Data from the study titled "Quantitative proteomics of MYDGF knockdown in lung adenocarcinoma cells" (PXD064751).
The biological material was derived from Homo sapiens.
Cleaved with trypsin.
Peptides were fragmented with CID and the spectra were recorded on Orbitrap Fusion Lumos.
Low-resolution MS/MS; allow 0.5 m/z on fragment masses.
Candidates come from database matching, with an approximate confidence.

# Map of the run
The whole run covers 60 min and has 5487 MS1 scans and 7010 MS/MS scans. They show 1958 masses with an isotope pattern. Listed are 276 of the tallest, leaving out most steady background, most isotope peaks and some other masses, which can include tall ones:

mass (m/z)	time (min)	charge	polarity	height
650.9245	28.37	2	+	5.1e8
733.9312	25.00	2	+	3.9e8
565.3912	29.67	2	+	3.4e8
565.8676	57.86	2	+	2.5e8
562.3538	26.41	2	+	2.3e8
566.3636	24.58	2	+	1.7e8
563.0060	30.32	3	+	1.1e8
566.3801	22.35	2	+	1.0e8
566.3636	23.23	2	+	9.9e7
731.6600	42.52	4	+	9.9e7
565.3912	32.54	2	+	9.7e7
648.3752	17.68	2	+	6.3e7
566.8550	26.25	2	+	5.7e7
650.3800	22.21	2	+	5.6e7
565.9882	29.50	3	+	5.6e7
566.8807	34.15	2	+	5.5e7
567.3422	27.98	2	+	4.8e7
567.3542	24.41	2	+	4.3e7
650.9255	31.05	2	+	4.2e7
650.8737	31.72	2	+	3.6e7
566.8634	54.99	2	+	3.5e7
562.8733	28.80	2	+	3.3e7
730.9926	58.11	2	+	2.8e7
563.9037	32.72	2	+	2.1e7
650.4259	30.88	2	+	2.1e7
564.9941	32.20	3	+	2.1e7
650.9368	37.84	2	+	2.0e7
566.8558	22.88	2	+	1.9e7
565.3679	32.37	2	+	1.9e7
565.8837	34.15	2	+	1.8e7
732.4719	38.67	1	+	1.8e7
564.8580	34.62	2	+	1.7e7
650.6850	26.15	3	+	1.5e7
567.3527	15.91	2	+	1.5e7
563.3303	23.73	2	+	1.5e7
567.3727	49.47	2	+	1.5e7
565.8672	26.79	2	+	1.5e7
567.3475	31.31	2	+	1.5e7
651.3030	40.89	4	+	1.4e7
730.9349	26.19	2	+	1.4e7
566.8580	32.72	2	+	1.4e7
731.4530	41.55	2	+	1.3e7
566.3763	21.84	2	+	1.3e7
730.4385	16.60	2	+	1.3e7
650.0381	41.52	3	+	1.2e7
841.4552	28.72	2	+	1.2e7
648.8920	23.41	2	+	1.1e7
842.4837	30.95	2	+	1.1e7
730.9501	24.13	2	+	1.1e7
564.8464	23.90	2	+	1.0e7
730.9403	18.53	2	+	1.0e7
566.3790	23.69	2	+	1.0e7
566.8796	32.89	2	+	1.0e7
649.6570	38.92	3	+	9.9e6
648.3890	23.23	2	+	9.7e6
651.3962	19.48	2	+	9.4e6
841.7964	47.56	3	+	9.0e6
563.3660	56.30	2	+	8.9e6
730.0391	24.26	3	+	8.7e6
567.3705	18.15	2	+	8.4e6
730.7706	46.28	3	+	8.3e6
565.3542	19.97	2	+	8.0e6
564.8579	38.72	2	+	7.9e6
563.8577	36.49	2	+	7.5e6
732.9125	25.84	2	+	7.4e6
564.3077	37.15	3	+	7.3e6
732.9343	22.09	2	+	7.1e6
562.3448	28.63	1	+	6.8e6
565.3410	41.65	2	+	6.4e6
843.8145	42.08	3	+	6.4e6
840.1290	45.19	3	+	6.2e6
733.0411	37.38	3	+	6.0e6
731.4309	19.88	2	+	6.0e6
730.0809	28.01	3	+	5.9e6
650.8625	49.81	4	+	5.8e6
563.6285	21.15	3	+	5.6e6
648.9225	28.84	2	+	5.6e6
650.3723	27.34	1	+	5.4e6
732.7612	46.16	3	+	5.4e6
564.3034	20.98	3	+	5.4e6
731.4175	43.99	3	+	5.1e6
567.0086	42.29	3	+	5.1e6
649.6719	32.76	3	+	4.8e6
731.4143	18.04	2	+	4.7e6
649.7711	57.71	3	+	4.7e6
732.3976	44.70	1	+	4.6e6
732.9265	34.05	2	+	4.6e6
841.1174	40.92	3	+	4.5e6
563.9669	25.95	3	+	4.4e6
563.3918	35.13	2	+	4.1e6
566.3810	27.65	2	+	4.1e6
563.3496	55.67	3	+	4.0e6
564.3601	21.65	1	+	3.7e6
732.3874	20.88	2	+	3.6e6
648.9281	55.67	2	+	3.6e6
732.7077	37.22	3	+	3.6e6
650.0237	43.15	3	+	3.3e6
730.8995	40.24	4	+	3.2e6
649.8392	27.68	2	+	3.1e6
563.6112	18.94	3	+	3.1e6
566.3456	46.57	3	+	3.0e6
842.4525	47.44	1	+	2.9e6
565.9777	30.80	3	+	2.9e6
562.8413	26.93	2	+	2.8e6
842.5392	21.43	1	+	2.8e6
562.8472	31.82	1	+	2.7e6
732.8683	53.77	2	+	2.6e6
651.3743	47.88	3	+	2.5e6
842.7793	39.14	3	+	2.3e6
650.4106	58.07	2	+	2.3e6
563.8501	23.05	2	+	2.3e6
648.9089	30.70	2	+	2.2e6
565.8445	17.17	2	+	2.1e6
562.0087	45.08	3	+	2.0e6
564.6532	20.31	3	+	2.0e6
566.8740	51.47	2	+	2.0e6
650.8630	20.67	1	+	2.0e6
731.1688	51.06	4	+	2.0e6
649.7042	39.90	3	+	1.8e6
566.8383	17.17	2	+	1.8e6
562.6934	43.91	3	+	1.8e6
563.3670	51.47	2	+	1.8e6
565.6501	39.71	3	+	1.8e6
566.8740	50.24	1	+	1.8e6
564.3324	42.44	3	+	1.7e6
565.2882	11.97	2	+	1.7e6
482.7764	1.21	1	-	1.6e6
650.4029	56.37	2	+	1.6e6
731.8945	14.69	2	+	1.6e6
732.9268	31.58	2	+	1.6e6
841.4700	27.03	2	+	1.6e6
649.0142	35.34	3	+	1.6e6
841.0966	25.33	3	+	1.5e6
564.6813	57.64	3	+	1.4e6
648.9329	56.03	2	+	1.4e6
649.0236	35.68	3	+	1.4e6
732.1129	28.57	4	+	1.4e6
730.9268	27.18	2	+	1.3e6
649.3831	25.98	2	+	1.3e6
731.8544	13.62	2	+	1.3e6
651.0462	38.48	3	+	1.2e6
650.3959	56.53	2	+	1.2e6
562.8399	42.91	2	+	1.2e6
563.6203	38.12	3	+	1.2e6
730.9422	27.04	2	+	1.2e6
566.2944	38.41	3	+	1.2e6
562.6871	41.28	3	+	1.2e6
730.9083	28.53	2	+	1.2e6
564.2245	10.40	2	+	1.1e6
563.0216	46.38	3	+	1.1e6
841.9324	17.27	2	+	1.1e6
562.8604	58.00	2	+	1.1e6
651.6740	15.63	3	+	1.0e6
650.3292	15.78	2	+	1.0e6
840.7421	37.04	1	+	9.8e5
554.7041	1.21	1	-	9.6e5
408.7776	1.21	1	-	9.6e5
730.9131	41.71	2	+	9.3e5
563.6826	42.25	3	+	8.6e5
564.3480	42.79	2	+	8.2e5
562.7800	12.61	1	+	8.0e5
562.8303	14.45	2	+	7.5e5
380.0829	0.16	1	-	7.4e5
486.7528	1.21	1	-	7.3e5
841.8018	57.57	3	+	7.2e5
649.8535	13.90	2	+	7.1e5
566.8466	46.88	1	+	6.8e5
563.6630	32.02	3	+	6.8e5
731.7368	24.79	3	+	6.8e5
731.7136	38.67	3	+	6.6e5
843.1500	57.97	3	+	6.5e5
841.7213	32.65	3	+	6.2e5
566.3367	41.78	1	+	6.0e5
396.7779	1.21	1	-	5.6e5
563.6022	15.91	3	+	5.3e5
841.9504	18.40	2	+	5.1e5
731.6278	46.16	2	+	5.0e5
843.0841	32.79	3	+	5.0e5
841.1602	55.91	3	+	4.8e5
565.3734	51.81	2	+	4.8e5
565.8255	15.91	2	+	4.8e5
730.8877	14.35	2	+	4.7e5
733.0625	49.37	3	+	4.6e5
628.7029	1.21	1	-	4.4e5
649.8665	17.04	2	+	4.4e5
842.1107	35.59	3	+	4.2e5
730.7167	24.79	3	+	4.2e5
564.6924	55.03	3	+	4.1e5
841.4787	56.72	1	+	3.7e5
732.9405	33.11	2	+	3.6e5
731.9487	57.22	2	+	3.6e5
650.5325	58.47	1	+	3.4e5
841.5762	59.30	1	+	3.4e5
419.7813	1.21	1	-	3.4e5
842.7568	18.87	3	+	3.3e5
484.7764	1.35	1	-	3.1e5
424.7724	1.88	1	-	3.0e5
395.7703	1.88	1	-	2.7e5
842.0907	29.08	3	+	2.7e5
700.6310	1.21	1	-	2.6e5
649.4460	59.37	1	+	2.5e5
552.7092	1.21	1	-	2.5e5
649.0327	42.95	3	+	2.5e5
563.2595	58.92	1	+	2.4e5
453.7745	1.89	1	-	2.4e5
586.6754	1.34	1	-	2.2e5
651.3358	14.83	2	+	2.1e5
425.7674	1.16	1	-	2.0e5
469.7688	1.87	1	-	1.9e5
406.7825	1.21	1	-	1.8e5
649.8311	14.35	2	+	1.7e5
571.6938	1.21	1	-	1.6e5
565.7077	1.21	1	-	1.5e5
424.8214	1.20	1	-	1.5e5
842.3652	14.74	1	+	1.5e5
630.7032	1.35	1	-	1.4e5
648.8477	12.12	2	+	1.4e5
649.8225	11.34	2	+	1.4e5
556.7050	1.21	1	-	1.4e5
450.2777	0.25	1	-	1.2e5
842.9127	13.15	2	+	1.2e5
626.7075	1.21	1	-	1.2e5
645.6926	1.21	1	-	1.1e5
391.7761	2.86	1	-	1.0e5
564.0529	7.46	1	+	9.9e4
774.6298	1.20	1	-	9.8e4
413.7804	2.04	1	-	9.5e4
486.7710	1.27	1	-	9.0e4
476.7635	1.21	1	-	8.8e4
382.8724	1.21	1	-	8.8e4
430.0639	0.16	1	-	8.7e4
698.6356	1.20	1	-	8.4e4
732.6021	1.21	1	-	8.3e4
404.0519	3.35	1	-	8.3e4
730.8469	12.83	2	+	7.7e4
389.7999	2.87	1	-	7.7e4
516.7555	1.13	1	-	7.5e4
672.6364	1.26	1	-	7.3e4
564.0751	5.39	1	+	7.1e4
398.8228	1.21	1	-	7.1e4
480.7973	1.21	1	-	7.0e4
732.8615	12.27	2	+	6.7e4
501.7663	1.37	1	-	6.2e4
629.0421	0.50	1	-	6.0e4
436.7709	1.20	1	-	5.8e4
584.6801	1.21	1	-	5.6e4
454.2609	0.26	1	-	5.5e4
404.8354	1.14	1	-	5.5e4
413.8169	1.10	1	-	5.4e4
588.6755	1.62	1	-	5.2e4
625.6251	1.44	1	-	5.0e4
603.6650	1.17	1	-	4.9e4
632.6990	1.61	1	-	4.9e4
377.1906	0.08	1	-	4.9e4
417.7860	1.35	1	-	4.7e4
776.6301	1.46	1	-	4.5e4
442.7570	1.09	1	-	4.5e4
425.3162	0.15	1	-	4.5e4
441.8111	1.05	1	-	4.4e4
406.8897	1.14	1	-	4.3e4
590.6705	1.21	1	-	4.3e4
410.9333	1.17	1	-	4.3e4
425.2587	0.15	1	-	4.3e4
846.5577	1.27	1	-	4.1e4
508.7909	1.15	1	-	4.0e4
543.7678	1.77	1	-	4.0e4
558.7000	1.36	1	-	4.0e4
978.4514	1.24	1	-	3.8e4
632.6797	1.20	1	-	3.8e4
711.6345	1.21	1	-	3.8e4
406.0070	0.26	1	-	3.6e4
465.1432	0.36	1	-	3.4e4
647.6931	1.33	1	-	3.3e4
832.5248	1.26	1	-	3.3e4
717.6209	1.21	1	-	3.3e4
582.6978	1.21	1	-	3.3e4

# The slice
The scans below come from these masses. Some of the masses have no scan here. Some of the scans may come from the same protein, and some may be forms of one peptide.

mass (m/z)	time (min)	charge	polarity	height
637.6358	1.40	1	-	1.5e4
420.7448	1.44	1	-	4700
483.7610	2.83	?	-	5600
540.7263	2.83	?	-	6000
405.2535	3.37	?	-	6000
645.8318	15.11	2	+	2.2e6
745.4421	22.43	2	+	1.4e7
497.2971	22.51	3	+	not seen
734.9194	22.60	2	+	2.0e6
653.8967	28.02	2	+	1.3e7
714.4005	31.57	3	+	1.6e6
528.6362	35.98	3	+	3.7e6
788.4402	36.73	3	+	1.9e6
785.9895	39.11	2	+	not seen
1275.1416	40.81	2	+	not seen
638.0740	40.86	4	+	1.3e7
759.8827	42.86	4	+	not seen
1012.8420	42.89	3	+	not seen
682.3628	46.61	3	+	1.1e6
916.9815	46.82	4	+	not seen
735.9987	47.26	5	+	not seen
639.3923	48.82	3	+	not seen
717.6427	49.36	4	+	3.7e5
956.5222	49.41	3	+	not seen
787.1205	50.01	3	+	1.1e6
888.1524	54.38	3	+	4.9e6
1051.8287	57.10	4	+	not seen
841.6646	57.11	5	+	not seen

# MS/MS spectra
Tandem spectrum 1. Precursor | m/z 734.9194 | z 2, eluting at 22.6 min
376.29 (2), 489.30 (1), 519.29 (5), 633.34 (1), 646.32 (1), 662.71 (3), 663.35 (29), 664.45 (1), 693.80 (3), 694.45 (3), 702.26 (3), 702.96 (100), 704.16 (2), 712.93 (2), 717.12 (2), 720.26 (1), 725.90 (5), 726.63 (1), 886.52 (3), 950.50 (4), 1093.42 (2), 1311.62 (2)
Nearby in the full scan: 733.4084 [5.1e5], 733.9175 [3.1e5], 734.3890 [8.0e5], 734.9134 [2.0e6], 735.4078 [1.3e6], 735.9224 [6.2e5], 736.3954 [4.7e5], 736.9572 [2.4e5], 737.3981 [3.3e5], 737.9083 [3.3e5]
Identified fragments: y(1) 376.29, y(2) 489.30, y(6) 950.50, b(2) 519.29, b(3) 633.34, parent-H2O^2+ 725.90
Best match: [TMT6plex]-AW[Dioxidation]NTM[Oxidation]VLK[TMT6plex] (confidence 40%)

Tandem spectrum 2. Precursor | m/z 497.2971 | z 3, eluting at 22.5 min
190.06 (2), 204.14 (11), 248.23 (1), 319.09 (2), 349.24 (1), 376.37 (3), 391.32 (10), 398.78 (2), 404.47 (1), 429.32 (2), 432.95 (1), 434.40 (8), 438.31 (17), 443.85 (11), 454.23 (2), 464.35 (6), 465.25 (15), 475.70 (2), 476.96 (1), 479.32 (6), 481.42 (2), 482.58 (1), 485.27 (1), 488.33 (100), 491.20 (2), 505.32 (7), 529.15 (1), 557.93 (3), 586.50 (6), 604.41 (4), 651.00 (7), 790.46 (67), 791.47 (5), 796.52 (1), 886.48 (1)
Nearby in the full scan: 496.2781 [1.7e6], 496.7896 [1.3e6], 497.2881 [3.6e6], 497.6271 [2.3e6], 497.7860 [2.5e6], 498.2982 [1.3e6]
Identified fragments: y(1) 376.37, y(2) 505.32, y(3) 604.41, y(4)^2+ 481.42, y(6)^3+ 391.32, y(7)^2+ 651.00, y(7)^3+ 434.40, b(1) 190.06, b(5) 886.48, b(5)^2+ 443.85, b(7)^2+ 557.93, y(2)-NH3 488.33
Best match: [Acetyl]-M[Oxidation]EPLK[TMT6plex]VEK[TMT6plex] (confidence 99%)

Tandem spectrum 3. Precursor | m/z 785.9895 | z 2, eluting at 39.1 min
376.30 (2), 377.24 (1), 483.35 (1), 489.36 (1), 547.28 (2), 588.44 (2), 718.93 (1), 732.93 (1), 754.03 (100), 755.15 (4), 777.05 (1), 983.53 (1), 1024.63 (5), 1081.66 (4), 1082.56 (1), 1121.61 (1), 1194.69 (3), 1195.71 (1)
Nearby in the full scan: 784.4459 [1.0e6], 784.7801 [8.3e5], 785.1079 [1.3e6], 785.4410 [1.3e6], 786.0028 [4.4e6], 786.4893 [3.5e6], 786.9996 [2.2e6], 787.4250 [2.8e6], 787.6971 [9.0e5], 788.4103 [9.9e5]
Identified fragments: y(1) 376.30, y(2) 489.36, y(3) 588.44, y(7) 1024.63, y(8) 1081.66, y(9) 1194.69, b(3) 547.28, b(7) 983.53, b(9) 1195.71
Best match: [TMT6plex]-M[Oxidation]LGPPLEVLK[TMT6plex] (confidence 90%)

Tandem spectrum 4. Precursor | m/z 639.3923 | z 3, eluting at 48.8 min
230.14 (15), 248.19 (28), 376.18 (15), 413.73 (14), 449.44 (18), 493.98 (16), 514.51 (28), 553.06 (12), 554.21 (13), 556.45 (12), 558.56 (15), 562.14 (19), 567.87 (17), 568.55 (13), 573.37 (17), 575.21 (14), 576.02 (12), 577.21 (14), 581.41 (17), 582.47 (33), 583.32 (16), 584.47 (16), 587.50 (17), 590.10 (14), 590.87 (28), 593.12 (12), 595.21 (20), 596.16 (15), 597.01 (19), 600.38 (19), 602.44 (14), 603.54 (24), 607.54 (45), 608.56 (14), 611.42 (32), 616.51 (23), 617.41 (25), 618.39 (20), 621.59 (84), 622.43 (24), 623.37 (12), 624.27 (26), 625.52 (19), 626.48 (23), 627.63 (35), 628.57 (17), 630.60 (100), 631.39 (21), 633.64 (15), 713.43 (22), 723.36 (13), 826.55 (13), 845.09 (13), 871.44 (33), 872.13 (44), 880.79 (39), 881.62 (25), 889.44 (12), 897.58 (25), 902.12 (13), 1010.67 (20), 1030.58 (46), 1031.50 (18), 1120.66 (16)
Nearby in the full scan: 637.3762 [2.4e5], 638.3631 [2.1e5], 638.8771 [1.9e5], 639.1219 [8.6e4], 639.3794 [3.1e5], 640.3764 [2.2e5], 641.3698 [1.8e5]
Identified fragments: y(4) 573.37, y(10)^2+ 602.44, b(3) 600.38, b(4) 713.43, b(5) 826.55, b(6) 897.58, b(7) 1010.67, b(8)^2+ 587.50, b(13)^2+ 871.44, b(3)-H2O 582.47, parent-H2O^3+ 633.64, b(3)-H2O M+1 583.32
Best match: [TMT6plex]-LEQLLALYVAEIRR (confidence 99%)

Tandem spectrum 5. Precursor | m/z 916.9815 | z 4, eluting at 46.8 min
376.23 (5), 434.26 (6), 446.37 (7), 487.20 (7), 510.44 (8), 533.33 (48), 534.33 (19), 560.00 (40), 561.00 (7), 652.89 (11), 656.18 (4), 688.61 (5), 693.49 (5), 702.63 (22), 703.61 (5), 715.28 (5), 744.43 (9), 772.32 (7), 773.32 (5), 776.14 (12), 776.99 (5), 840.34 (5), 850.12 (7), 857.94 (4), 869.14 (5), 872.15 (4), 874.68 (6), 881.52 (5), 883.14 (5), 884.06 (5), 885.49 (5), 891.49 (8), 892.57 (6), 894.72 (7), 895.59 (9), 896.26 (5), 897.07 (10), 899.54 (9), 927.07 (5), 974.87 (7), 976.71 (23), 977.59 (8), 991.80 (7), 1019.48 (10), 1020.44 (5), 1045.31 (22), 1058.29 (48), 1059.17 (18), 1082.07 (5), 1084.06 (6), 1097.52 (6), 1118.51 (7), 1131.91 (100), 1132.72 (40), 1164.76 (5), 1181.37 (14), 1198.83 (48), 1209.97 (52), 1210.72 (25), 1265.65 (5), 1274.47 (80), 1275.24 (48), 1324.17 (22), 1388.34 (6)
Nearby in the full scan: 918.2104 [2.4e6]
Identified fragments: y(5) 693.49, y(6) 840.34, y(13)^2+ 927.07, y(14)^2+ 976.71, y(15)^2+ 1058.29, y(16)^2+ 1131.91, y(17)^2+ 1181.37, y(18)^2+ 1209.97, y(19)^2+ 1274.47, y(20)^2+ 1324.17, b(2) 434.26, b(3) 533.33, b(5) 744.43, b(6) 891.49, b(7) 1019.48, b(8) 1118.51, b(8)^2+ 560.00, b(10)^2+ 652.89, b(11)^2+ 702.63, b(12)^2+ 776.14, b(3) M+1 534.33, b(7) M+1 1020.44
Best match: [TMT6plex]-GFVPNM[Oxidation]QVEGVFYVNDALEK[TMT6plex]LM[Oxidation]FEELR (confidence 99%)

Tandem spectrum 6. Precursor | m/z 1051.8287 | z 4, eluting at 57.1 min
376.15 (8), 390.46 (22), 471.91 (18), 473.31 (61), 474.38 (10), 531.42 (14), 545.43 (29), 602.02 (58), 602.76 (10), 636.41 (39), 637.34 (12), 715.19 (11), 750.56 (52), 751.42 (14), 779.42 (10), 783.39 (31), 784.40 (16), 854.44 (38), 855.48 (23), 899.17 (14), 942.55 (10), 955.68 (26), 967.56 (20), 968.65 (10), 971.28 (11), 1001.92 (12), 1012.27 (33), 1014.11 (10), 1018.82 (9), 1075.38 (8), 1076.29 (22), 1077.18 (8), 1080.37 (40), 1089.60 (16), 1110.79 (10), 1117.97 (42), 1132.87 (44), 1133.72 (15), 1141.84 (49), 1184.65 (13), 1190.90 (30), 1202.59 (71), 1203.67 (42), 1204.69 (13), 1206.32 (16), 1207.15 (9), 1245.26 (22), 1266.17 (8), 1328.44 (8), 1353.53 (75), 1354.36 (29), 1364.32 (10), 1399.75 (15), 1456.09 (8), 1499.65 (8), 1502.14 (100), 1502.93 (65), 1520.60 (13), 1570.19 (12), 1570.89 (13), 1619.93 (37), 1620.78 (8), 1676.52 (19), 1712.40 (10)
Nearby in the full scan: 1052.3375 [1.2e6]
Identified fragments: y(1) 376.15, y(2) 473.31, y(3) 636.41, y(4) 783.39, y(5) 854.44, y(6) 967.56, y(15)^2+ 971.28, y(22)^2+ 1353.53, y(25)^2+ 1502.14, b(5) 779.42, b(5)^2+ 390.46, b(6) 942.55, b(6)^2+ 471.91, b(7) 1089.60, b(7)^2+ 545.43, b(8) 1202.59, b(8)^2+ 602.02, b(10)^2+ 715.19, b(11) 1499.65, b(11)^2+ 750.56, b(14)^2+ 899.17, b(15)^2+ 955.68, b(16)^2+ 1012.27, b(17)^2+ 1076.29, b(18)^2+ 1132.87, b(19)^2+ 1206.32, b(21)^2+ 1328.44, b(24)^2+ 1456.09, b(25)^2+ 1520.60, b(26)^2+ 1570.19, b(8)-H2O 1184.65, y(2) M+1 474.38, y(3) M+1 637.34, y(4) M+1 784.40, y(5) M+1 855.48, y(6) M+1 968.65, b(8) M+1 1203.67
Best match: [TMT6plex]-EHVLAYFLPEAPAELLQIFDEAALEVVLAM[Oxidation]YPK[TMT6plex] (confidence 99%)

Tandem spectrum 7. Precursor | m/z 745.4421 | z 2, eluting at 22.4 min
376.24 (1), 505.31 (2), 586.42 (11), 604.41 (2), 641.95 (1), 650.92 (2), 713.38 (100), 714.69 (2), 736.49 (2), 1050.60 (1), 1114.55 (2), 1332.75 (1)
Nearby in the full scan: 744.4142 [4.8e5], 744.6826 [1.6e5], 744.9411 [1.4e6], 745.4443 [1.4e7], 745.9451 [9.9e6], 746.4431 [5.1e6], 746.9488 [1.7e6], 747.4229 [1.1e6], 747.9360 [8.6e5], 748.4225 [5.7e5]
The same neutral mass as scan 2, at another charge and at about the same time. The peaks in common include that scan's y(1), y(2), y(3) and y(7)^2+.
Identified fragments: y(1) 376.24, y(2) 505.31, y(3) 604.41, y(7)^2+ 650.92, b(7) 1114.55, y(6)^2+ or y(3)-H2O 586.42
Best match: [Acetyl]-M[Oxidation]EPLK[TMT6plex]VEK[TMT6plex] (confidence 90%)

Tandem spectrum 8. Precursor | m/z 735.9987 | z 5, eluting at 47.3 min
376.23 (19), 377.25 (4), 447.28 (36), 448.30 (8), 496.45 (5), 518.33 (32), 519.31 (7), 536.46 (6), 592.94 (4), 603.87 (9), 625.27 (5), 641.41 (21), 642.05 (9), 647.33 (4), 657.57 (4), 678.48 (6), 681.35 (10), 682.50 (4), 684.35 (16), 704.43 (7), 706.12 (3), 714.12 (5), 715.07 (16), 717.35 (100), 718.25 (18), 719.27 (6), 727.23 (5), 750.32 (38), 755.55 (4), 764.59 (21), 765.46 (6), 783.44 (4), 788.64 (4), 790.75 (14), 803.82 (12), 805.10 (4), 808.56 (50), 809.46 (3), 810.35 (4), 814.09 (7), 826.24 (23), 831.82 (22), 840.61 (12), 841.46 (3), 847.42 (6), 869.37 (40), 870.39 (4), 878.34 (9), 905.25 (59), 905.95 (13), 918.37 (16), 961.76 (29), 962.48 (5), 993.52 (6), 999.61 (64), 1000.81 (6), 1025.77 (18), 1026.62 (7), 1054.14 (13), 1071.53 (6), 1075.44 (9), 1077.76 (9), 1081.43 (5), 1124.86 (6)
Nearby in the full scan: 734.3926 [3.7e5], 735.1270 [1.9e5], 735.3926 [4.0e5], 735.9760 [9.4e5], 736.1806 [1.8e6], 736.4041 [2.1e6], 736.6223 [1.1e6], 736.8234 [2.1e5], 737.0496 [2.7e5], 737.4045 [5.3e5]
Identified fragments: y(1) 376.23, y(2) 447.28, y(3) 518.33, y(4) 681.35, y(5) 810.35, y(7) 1071.53, y(10)^2+ 715.07, y(11)^2+ 764.59, b(4) 625.27, b(15)^2+ 840.61, b(16)^2+ 905.25, b(17)^2+ 961.76, b(19)^2+ 1075.44, b(18)^2+ or y(16)-H2O^2+ 1025.77, y(1) M+1 377.25, y(2) M+1 448.30, y(3) M+1 519.31, y(4) M+1 682.50
Best match: [TMT6plex]-GLPQLGTLGAGNHYAEIQVVDEIFNEYAAK[TMT6plex] (confidence 99%)

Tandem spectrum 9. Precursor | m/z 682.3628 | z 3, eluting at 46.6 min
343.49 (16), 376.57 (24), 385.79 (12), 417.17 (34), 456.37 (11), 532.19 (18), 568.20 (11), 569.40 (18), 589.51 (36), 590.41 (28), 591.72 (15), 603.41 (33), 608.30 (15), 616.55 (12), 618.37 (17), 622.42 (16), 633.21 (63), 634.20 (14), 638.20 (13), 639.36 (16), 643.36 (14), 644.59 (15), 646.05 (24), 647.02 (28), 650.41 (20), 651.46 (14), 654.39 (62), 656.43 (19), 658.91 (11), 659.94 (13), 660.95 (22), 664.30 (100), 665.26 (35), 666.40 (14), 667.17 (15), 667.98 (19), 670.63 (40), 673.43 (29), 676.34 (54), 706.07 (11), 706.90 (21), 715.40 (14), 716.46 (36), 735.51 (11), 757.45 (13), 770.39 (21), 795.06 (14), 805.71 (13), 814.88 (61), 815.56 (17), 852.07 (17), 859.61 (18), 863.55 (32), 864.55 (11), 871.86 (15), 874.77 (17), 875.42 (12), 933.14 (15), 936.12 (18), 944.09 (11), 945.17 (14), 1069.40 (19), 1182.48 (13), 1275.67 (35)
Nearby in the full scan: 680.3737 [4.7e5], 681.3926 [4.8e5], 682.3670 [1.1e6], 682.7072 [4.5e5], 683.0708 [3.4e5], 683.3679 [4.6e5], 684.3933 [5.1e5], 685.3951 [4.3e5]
Identified fragments: y(3) 417.17, y(4) 532.19, y(5) 633.21, y(6) 770.39, y(6)^2+ 385.79, y(9) 1069.40, y(10) 1182.48, y(10)^2+ 591.72, y(14)^2+ 852.07, b(2) 456.37, b(3) 603.41, b(4) 716.46, b(5) 863.55, b(9) 1275.67, b(10)^2+ 706.90, b(11)^2+ 757.45, b(12)^2+ 814.88, b(13)^2+ 871.86, b(14)^2+ 936.12, parent-H2O^3+ 676.34, y(5) M+1 634.20, b(5) M+1 864.55
Best match: [TMT6plex]-ILFIFIDSD[Dehydrated]HTDNQR (confidence 45%); alternatively [TMT6plex]-ILFIFID[Dehydrated]SDHTDNQR (confidence 30%); alternatively [TMT6plex]-ILFIFIDS[Dehydrated]DHTDNQR (confidence 15%)
Same sequence; the site is what is uncertain.

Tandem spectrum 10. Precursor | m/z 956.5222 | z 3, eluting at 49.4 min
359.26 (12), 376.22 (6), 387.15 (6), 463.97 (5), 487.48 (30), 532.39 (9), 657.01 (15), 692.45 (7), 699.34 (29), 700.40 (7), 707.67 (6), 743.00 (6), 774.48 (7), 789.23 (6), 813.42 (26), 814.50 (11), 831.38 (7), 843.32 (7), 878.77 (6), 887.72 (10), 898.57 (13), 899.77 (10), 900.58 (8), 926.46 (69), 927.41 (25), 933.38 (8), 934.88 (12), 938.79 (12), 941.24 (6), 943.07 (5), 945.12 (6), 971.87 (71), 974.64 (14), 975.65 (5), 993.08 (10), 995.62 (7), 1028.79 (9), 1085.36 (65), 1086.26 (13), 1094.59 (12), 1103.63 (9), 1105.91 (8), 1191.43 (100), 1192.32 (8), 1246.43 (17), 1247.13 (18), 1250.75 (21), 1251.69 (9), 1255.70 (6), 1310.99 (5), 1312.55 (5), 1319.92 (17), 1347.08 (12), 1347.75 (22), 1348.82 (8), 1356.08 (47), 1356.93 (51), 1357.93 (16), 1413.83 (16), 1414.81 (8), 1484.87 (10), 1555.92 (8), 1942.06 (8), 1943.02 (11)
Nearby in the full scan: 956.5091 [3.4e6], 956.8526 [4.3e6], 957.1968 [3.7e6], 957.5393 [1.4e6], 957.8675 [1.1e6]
Identified fragments: y(2) 532.39, y(4) 774.48, y(6) 974.64, y(7) 1103.63, y(8) 1250.75, y(9) 1413.83, y(9)^2+ 707.67, y(10) 1484.87, y(10)^2+ 743.00, y(11) 1555.92, y(15) 1942.06, y(15)^2+ 971.87, y(17)^2+ 1085.36, y(19)^2+ 1191.43, b(1) 359.26, b(4) 699.34, b(5) 813.42, b(6) 926.46, b(8) 1094.59, b(10) 1312.55, b(10)^2+ 657.01, b(11)^2+ 692.45, b(20)^2+ 1347.08, y(20)-H2O^2+ 1246.43, a(7) 995.62, y(13)^2+ or y(5) 887.72, b(4) M+1 700.40, b(5) M+1 814.50, b(6) M+1 927.41, y(6) M+1 975.65, y(8) M+1 1251.69, y(9) M+1 1414.81, y(15) M+1 1943.02
Best match: [TMT6plex]-EQPDNIPAFAAAYFESLLEK[TMT6plex]R (confidence 99%)

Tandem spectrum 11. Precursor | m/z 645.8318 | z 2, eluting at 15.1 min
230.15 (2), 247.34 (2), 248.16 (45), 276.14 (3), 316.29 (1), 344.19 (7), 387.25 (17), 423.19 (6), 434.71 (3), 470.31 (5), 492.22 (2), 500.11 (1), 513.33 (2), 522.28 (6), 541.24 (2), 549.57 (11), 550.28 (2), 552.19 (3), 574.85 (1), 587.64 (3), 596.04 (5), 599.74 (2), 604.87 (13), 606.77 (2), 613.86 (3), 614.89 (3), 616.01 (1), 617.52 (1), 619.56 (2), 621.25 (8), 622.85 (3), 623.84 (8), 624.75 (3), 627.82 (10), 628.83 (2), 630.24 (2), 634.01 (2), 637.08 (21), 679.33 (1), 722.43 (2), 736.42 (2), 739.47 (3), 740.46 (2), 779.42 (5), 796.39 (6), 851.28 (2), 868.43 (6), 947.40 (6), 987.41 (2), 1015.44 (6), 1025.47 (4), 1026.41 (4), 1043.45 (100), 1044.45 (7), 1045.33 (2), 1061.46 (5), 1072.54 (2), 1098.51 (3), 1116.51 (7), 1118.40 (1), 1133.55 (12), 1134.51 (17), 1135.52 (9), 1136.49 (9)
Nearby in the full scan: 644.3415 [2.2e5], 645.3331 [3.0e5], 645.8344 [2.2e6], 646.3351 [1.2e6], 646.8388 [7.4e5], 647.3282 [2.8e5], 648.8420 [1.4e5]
Identified fragments: none
Best match: unassigned

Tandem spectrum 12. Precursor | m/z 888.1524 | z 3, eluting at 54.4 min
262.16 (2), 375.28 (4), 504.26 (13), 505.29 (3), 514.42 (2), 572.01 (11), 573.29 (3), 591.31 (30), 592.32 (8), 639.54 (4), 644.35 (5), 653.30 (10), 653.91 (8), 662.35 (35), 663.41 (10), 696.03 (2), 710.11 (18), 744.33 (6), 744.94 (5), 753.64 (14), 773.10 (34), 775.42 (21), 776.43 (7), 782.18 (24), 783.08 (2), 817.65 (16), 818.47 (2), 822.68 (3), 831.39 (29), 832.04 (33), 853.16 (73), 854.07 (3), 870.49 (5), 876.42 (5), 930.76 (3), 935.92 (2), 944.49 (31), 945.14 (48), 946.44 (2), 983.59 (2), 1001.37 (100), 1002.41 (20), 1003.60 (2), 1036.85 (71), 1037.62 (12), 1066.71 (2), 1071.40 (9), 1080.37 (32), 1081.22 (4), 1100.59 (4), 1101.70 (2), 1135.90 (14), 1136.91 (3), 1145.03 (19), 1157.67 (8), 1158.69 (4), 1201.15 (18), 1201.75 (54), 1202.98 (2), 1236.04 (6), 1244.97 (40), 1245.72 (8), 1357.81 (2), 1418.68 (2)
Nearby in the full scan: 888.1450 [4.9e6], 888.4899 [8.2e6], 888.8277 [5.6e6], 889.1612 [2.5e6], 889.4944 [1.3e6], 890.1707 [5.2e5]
Identified fragments: y(2) 262.16, y(3) 375.28, y(4) 504.26, y(5) 591.31, y(6) 662.35, y(7) 775.42, y(10) 1100.59, y(11) 1157.67, y(13) 1357.81, b(7)^2+ 514.42, b(8)^2+ 572.01, b(9)^2+ 653.30, b(10) 1418.68, b(10)^2+ 710.11, b(11)^2+ 753.64, b(12)^2+ 782.18, b(13)^2+ 831.39, b(15)^2+ 944.49, b(16)^2+ 1001.37, b(17)^2+ 1036.85, b(18)^2+ 1080.37, b(19)^2+ 1145.03, b(20)^2+ 1201.15, b(21)^2+ 1244.97, y(5)-H2O 573.29, y(6)-H2O 644.35, b(12)-H2O^2+ 773.10, y(4) M+1 505.29, y(5) M+1 592.32, y(6) M+1 663.41, y(7) M+1 776.43, y(10) M+1 1101.70, y(11) M+1 1158.69
Best match: [TMT6plex]-GFHLDVEDYLSGVLILASELSR (confidence 99%)

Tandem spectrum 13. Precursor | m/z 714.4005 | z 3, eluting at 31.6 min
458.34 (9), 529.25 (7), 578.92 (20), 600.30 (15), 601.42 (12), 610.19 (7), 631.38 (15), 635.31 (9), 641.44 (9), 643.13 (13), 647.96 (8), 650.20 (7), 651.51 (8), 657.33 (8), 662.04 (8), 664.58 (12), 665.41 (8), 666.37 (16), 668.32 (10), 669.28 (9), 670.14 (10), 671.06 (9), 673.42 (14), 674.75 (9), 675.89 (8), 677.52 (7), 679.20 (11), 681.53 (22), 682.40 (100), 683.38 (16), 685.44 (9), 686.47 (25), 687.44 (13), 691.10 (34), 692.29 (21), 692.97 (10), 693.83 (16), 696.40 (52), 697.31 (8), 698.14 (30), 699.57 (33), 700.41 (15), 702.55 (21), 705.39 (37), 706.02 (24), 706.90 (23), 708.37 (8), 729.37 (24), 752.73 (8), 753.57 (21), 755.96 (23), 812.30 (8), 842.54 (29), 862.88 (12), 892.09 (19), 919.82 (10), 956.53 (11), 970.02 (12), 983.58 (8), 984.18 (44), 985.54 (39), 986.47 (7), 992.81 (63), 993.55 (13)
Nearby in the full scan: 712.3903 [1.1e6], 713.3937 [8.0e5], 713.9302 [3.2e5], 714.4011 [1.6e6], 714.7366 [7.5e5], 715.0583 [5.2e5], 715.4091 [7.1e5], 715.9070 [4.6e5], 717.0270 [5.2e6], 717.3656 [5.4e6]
Identified fragments: y(5) 631.38, y(9) 985.54, y(17)^2+ 892.09, b(2) 458.34, b(3) 529.25, b(5) 729.37, b(9)^2+ 578.92, b(12)^2+ 691.10, b(13)^2+ 755.96, b(15)^2+ 862.88, b(16)^2+ 919.82, b(17)^2+ 984.18, b(12)-H2O^2+ 682.40, b(4) or y(11)^2+ 600.30, b(6) or y(16)^2+ 842.54, y(9) M+1 986.47
Best match: [TMT6plex]-EVAAELTGRPGAELTLER (confidence 99%)

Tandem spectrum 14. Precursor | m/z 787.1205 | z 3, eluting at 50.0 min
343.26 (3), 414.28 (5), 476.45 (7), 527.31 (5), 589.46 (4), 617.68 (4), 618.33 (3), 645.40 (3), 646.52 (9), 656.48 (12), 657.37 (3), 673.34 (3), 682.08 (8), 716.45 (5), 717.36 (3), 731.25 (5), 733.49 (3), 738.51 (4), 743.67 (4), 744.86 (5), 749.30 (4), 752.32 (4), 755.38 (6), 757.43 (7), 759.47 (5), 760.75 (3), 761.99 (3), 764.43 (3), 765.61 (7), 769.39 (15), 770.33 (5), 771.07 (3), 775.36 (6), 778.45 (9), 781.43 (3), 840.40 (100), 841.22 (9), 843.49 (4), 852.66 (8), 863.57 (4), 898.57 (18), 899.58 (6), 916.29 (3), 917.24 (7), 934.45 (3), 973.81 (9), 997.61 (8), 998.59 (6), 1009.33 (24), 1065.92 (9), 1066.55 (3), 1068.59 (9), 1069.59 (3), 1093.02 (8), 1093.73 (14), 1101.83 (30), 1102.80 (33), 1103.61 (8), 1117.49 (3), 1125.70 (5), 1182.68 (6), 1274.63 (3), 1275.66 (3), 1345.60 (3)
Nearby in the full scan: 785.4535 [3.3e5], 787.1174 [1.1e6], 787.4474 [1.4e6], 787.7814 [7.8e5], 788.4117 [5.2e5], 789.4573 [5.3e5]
Identified fragments: y(6) 733.49, y(10)^2+ 589.46, y(12)^2+ 646.52, y(13)^2+ 682.08, y(16)^2+ 852.66, y(17)^2+ 917.24, y(18)^2+ 973.81, y(19)^2+ 1009.33, b(1) 343.26, b(2) 414.28, b(3) 527.31, b(4) 656.48, b(6) 898.57, b(7) 997.61, b(8) 1068.59, b(9) 1125.70, b(10) 1182.68, y(5)-NH3 645.40, y(6)-NH3 716.45, b(15)-H2O^2+ 840.40, b(4) M+1 657.37, b(6) M+1 899.58, b(7) M+1 998.59, b(8) M+1 1069.59
Best match: [TMT6plex]-LALEELVAGGPEAFAAFLRR (confidence 99%)

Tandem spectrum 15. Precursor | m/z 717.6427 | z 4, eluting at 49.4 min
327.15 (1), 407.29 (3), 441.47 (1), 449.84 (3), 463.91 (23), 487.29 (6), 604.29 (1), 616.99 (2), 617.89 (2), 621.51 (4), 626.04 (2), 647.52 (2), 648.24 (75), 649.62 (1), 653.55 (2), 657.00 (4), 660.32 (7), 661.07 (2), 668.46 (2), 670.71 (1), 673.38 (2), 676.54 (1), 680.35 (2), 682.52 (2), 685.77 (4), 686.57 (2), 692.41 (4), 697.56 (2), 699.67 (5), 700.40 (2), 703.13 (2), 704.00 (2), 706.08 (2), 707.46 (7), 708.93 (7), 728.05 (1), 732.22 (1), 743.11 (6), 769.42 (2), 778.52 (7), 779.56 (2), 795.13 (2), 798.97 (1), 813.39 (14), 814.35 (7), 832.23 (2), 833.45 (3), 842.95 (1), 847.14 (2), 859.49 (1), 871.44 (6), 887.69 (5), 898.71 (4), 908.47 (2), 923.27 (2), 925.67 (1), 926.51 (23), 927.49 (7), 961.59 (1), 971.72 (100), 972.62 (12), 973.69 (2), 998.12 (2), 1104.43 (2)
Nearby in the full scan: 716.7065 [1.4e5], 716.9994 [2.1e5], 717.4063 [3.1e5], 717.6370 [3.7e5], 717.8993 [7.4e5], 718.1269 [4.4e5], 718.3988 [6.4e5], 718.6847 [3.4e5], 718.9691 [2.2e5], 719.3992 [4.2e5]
The same neutral mass as scan 10, at another charge and at about the same time. The peaks in common include that scan's b(5), b(6), b(10)^2+, b(11)^2+, y(9)^2+, y(10)^2+ and y(15)^2+.
Identified fragments: y(8)^2+ 626.04, y(9)^2+ 707.46, y(10)^2+ 743.11, y(11)^2+ 778.52, y(14)^2+ 923.27, y(15)^2+ 971.72, y(15)^3+ 648.24, b(2) 487.29, b(5) 813.39, b(6) 926.51, b(6)^2+ 463.91, b(10)^2+ 657.00, b(11)^2+ 692.41, b(5) M+1 814.35, b(6) M+1 927.49
Best match: [TMT6plex]-EQPDNIPAFAAAYFESLLEK[TMT6plex]R (confidence 99%)

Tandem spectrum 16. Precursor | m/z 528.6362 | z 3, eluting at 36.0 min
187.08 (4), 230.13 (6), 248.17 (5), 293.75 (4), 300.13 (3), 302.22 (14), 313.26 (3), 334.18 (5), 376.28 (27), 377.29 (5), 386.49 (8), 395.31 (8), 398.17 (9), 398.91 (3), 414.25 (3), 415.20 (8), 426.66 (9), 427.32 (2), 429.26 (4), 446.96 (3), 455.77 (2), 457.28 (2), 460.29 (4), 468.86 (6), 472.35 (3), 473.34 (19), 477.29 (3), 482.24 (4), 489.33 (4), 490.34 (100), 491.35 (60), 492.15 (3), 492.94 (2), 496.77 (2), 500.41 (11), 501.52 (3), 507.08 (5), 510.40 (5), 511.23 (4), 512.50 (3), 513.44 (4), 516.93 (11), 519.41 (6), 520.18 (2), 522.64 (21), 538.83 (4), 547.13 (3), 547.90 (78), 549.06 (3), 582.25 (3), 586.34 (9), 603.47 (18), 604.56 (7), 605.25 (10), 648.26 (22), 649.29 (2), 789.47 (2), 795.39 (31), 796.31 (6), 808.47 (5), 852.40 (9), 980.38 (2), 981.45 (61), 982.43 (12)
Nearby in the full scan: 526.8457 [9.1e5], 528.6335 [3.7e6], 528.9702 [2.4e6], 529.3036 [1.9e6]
Identified fragments: y(1) 376.28, y(2) 490.34, y(3) 603.47, y(3)^2+ 302.22, y(5) 789.47, y(5)^2+ 395.31, y(6)^2+ 468.86, b(4) 648.26, b(5) 795.39, b(5)^2+ 398.17, b(6) 852.40, b(6)^2+ 426.66, b(7) 981.45, b(8)^2+ 547.90, b(9)^2+ 605.25, y(2)-NH3 473.34, y(3)-NH3 586.34, parent-H2O^3+ 522.64, b(4) M+1 649.29, b(5) M+1 796.31, b(7) M+1 982.43
Best match: [TMT6plex]-M[Oxidation]GTLFGELNK[TMT6plex] (confidence 99%)

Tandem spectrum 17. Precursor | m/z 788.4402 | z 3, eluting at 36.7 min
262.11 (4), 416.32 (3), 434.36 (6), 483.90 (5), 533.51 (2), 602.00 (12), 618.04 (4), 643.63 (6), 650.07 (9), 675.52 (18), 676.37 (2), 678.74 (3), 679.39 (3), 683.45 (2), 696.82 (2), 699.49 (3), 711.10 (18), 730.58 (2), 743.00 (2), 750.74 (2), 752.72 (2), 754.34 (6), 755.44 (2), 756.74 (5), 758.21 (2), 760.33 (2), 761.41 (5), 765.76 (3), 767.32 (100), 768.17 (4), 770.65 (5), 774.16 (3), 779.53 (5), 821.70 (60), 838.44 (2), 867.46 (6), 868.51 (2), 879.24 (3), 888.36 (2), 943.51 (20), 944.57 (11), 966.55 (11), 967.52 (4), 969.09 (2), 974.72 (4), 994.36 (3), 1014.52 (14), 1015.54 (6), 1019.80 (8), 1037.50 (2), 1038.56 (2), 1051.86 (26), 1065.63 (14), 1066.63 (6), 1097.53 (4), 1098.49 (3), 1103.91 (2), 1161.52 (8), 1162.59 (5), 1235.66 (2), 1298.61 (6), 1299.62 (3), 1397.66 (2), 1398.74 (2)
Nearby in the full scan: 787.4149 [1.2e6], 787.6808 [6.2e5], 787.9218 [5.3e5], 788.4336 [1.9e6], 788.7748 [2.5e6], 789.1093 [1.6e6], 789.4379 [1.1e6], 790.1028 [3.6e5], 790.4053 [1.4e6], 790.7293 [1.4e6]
Identified fragments: y(2) 262.11, y(9) 943.51, y(10) 1014.52, y(11) 1161.52, y(12) 1298.61, y(13) 1397.66, y(13)^2+ 699.49, y(19)^2+ 974.72, b(2) 416.32, b(5) 683.45, b(6) 754.34, b(7) 867.46, b(8) 966.55, b(9) 1065.63, b(10)^2+ 602.00, b(11)^2+ 675.52, b(12)^2+ 711.10, b(19)^2+ 1051.86, y(12)^2+ or y(19)^3+ 650.07, b(6) M+1 755.44, b(7) M+1 868.51, b(8) M+1 967.52, y(10) M+1 1015.54, b(9) M+1 1066.63, y(11) M+1 1162.59, y(12) M+1 1299.62, y(13) M+1 1398.74
Best match: [TMT6plex]-ADAPVALVVHM[Oxidation]APASVLVDSR (confidence 99%)

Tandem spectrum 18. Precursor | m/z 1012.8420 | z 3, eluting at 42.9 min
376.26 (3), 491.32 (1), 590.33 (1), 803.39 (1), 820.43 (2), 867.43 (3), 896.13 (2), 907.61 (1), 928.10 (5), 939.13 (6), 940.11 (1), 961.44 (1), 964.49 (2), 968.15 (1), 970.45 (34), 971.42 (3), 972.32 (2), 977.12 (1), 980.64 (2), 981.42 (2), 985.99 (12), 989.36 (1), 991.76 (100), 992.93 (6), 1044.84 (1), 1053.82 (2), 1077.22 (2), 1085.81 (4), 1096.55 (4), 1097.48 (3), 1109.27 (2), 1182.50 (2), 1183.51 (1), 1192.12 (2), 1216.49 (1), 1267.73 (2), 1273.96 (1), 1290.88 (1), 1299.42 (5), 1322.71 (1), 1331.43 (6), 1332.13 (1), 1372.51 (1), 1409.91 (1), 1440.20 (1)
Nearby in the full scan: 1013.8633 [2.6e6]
Identified fragments: y(1) 376.26, y(7) 1096.55, y(13)^2+ 928.10, y(14)^2+ 985.99, y(16)^2+ 1085.81, b(5) 867.43, b(20)^2+ 1331.43, y(7) M+1 1097.48
Best match: [TMT6plex]-YLVM[Oxidation]DEADRILNM[Oxidation]DFETEVDK[TMT6plex] (confidence 99%)

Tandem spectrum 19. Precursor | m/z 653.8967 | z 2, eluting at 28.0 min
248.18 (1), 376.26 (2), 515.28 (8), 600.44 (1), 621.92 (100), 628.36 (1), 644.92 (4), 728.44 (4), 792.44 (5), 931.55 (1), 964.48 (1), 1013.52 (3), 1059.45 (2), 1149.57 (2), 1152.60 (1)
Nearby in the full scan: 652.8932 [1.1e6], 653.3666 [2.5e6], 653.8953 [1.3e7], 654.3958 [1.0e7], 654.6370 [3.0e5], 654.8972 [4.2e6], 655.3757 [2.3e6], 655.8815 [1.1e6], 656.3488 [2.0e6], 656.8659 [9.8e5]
Identified fragments: y(1) 376.26, y(5) 792.44, y(7) 964.48, b(4) 628.36, b(7) 931.55, parent-H2O^2+ 644.92
Best match: [TMT6plex]-LGDIM[Oxidation]GVK[TMT6plex] (confidence 90%)

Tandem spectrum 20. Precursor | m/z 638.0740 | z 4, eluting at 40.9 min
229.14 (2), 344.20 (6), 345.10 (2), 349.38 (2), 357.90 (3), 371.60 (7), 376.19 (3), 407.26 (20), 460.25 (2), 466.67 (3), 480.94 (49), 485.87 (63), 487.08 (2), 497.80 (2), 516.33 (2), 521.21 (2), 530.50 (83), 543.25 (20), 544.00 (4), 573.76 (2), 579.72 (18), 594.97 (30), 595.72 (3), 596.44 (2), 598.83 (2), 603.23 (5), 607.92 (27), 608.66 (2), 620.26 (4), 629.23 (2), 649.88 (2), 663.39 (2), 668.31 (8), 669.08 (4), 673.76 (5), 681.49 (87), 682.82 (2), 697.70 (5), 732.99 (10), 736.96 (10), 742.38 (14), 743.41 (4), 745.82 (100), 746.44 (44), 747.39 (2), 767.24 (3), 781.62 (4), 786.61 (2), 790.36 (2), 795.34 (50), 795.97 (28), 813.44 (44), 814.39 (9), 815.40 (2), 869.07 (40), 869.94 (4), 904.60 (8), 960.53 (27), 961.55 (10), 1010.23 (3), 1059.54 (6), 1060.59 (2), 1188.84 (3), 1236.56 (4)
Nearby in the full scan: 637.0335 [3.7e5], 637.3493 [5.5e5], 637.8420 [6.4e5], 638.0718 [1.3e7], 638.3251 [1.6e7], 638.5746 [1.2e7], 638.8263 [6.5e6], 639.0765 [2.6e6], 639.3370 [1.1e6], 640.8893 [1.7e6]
Identified fragments: y(4) 460.25, y(9)^2+ 485.87, y(10)^2+ 543.25, y(11)^2+ 607.92, y(12)^2+ 681.49, y(13)^2+ 745.82, y(14)^2+ 795.34, y(15)^2+ 869.07, y(15)^3+ 579.72, y(16)^2+ 904.60, b(1) 344.20, b(5) 742.38, b(6) 813.44, b(6)^2+ 407.26, b(7) 960.53, b(7)^2+ 480.94, b(8) 1059.54, b(9)^2+ 594.97, b(10)^2+ 668.31, b(11)^2+ 732.99, b(16)^2+ 1010.23, y(13)-H2O^2+ 736.96, b(8)^2+ or y(14)^3+ 530.50, b(5) M+1 743.41, b(6) M+1 814.39, b(7) M+1 961.55, b(8) M+1 1060.59
Best match: [TMT6plex]-NPPGFAFVEFEDPRDAADAVR (confidence 99%)

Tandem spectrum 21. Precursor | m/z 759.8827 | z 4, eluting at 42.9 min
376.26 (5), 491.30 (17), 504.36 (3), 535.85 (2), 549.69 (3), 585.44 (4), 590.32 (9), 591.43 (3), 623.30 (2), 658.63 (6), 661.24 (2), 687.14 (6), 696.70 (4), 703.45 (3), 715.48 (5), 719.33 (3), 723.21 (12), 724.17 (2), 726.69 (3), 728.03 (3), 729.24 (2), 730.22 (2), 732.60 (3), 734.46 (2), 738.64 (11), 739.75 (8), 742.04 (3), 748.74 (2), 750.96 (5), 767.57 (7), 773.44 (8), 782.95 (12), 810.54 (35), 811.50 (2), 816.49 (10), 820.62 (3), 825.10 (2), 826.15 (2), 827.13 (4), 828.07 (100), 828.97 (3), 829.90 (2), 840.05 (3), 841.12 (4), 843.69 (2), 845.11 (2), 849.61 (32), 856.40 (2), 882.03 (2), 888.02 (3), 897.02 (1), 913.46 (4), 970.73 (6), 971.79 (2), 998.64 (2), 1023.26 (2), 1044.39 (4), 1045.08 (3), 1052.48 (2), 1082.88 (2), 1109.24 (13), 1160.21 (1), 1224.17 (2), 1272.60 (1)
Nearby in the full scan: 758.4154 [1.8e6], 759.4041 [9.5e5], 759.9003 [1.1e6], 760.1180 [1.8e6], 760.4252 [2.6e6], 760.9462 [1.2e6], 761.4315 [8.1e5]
Identified fragments: y(1) 376.26, y(2) 491.30, y(3) 590.32, y(4) 719.33, y(5) 820.62, b(11)^2+ 782.95, b(12)^2+ 840.05, b(13)^2+ 913.46, b(15)^2+ 1044.39, b(16)^2+ 1109.24, b(18)^2+ 1224.17, b(4)-H2O 734.46, y(12)^2+ or b(5)-H2O 849.61, y(3) M+1 591.43
Best match: [TMT6plex]-YLVM[Oxidation]DEADRILNM[Oxidation]DFETEVDK[TMT6plex] (confidence 99%)

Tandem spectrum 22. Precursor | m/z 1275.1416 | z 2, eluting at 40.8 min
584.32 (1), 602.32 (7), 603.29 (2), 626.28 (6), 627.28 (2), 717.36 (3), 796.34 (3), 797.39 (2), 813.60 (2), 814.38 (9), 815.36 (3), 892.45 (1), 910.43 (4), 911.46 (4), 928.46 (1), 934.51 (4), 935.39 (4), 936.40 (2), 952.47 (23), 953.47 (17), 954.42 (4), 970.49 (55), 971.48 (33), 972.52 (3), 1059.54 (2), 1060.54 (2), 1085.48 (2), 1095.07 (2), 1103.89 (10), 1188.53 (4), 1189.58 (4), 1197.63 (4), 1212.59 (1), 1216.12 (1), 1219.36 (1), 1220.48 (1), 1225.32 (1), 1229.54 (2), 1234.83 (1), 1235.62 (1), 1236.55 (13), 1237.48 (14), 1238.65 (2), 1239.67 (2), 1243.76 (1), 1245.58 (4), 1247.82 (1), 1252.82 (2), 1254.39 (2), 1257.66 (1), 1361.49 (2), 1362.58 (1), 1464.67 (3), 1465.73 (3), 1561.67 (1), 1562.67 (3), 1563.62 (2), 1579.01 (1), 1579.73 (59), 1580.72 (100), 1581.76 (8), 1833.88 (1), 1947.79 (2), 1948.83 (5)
Identified fragments: y(6) 602.32, y(7) 717.36, y(9) 970.49, y(20)^2+ 1103.89, b(9) 1188.53, b(11) 1464.67, b(12) 1579.73, b(15) 1947.79, y(9)-H2O 952.47, y(11)-NH3 1197.63, b(6)-NH3 796.34, b(12)-NH3 1562.67, y(6) M+1 603.29, y(9) M+1 971.48, b(12)-NH3 M+1 1563.62
Best match: [TMT6plex]-NPPGFAFVEFEDPRDAADAVR (confidence 90%)

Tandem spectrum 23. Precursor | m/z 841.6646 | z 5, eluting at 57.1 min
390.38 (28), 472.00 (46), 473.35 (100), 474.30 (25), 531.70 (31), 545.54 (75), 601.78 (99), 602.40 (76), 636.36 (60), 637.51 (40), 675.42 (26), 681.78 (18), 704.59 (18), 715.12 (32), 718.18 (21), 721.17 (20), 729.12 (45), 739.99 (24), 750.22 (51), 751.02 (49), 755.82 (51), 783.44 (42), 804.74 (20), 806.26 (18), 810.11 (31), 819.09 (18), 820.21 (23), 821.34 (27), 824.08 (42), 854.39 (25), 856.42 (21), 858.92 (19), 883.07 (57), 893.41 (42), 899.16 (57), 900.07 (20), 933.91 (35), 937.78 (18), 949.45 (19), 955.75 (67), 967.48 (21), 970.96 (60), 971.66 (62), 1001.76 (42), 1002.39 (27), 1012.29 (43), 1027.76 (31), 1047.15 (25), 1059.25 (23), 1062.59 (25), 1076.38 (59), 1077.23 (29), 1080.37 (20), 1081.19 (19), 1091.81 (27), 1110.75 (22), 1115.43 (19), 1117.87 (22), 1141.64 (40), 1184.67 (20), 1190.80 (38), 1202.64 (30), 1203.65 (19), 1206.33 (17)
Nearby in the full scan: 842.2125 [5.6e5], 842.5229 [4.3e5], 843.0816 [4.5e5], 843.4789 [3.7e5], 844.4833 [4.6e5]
The same neutral mass as scan 6, at another charge and at about the same time. Recurring here: that scan's b(16)^2+, b(17)^2+, b(19)^2+, y(2), y(3), y(4), y(5) and y(6).
Identified fragments: y(2) 473.35, y(3) 636.36, y(4) 783.44, y(5) 854.39, y(6) 967.48, y(10)^2+ 704.59, y(11)^2+ 739.99, y(16)^2+ 1027.76, y(17)^2+ 1091.81, b(5)^2+ 390.38, b(6)^2+ 472.00, b(7)^2+ 545.54, b(8) 1202.64, b(8)^2+ 601.78, b(10)^2+ 715.12, b(14)^2+ 899.16, b(15)^2+ 955.75, b(16)^2+ 1012.29, b(17)^2+ 1076.38, b(19)^2+ 1206.33, y(6)-H2O 949.45, b(8)-H2O 1184.67, y(2) M+1 474.30, b(8) M+1 1203.65
Best match: [TMT6plex]-EHVLAYFLPEAPAELLQIFDEAALEVVLAM[Oxidation]YPK[TMT6plex] (confidence 99%)

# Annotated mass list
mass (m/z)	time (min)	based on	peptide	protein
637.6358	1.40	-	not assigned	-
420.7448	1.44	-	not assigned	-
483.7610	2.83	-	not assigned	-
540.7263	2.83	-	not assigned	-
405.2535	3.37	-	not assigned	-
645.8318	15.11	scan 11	not assigned	-
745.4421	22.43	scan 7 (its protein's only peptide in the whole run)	[Acetyl]-M[Oxidation]EPLK[TMT6plex]VEK[TMT6plex]	SMYD3 (rests on one peptide)
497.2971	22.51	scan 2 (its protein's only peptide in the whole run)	[Acetyl]-M[Oxidation]EPLK[TMT6plex]VEK[TMT6plex]	SMYD3 (rests on one peptide)
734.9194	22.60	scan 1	[TMT6plex]-AW[Dioxidation]NTM[Oxidation]VLK[TMT6plex] (only a guess)	PYGL, if the peptide is right
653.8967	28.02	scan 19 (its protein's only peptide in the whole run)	[TMT6plex]-LGDIM[Oxidation]GVK[TMT6plex]	DHX38 (rests on one peptide)
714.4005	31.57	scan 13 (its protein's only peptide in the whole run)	[TMT6plex]-EVAAELTGRPGAELTLER	VARS2 (rests on one peptide)
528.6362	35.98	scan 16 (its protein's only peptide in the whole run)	[TMT6plex]-M[Oxidation]GTLFGELNK[TMT6plex]	FAM241A (rests on one peptide)
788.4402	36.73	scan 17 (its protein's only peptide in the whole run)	[TMT6plex]-ADAPVALVVHM[Oxidation]APASVLVDSR	ELAC2 (rests on one peptide)
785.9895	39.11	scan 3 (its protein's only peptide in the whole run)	[TMT6plex]-M[Oxidation]LGPPLEVLK[TMT6plex]	MASTL (rests on one peptide)
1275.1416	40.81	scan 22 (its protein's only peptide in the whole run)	[TMT6plex]-NPPGFAFVEFEDPRDAADAVR	SRSF3 (rests on one peptide)
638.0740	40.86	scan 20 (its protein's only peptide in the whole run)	[TMT6plex]-NPPGFAFVEFEDPRDAADAVR	SRSF3 (rests on one peptide)
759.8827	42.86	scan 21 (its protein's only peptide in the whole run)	[TMT6plex]-YLVM[Oxidation]DEADRILNM[Oxidation]DFETEVDK[TMT6plex]	DDX47 (rests on one peptide)
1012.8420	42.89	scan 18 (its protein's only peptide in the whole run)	[TMT6plex]-YLVM[Oxidation]DEADRILNM[Oxidation]DFETEVDK[TMT6plex]	DDX47 (rests on one peptide)
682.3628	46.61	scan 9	[TMT6plex]-ILFIFIDSD[Dehydrated]HTDNQR (site uncertain)	P4HB
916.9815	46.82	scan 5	[TMT6plex]-GFVPNM[Oxidation]QVEGVFYVNDALEK[TMT6plex]LM[Oxidation]FEELR	RTCB
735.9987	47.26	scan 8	[TMT6plex]-GLPQLGTLGAGNHYAEIQVVDEIFNEYAAK[TMT6plex]	RTCB
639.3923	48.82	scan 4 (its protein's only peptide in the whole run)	[TMT6plex]-LEQLLALYVAEIRR	DAXX (rests on one peptide)
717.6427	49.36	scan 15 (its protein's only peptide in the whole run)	[TMT6plex]-EQPDNIPAFAAAYFESLLEK[TMT6plex]R	SPA17 (rests on one peptide)
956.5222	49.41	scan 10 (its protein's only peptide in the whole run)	[TMT6plex]-EQPDNIPAFAAAYFESLLEK[TMT6plex]R	SPA17 (rests on one peptide)
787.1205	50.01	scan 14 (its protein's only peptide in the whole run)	[TMT6plex]-LALEELVAGGPEAFAAFLRR	FAM83D (rests on one peptide)
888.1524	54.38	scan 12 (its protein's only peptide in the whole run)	[TMT6plex]-GFHLDVEDYLSGVLILASELSR	TSN (rests on one peptide)
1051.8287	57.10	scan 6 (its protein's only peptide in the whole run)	[TMT6plex]-EHVLAYFLPEAPAELLQIFDEAALEVVLAM[Oxidation]YPK[TMT6plex]	MCM2 (rests on one peptide)
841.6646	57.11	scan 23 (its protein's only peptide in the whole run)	[TMT6plex]-EHVLAYFLPEAPAELLQIFDEAALEVVLAM[Oxidation]YPK[TMT6plex]	MCM2 (rests on one peptide)

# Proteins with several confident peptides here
- Scans 5 and 8: 2 peptides of RNA-splicing ligase RtcB homolog (RTCB, Q9Y3I0). These scans cover residues 25-51 and 215-244 of its 505 residues.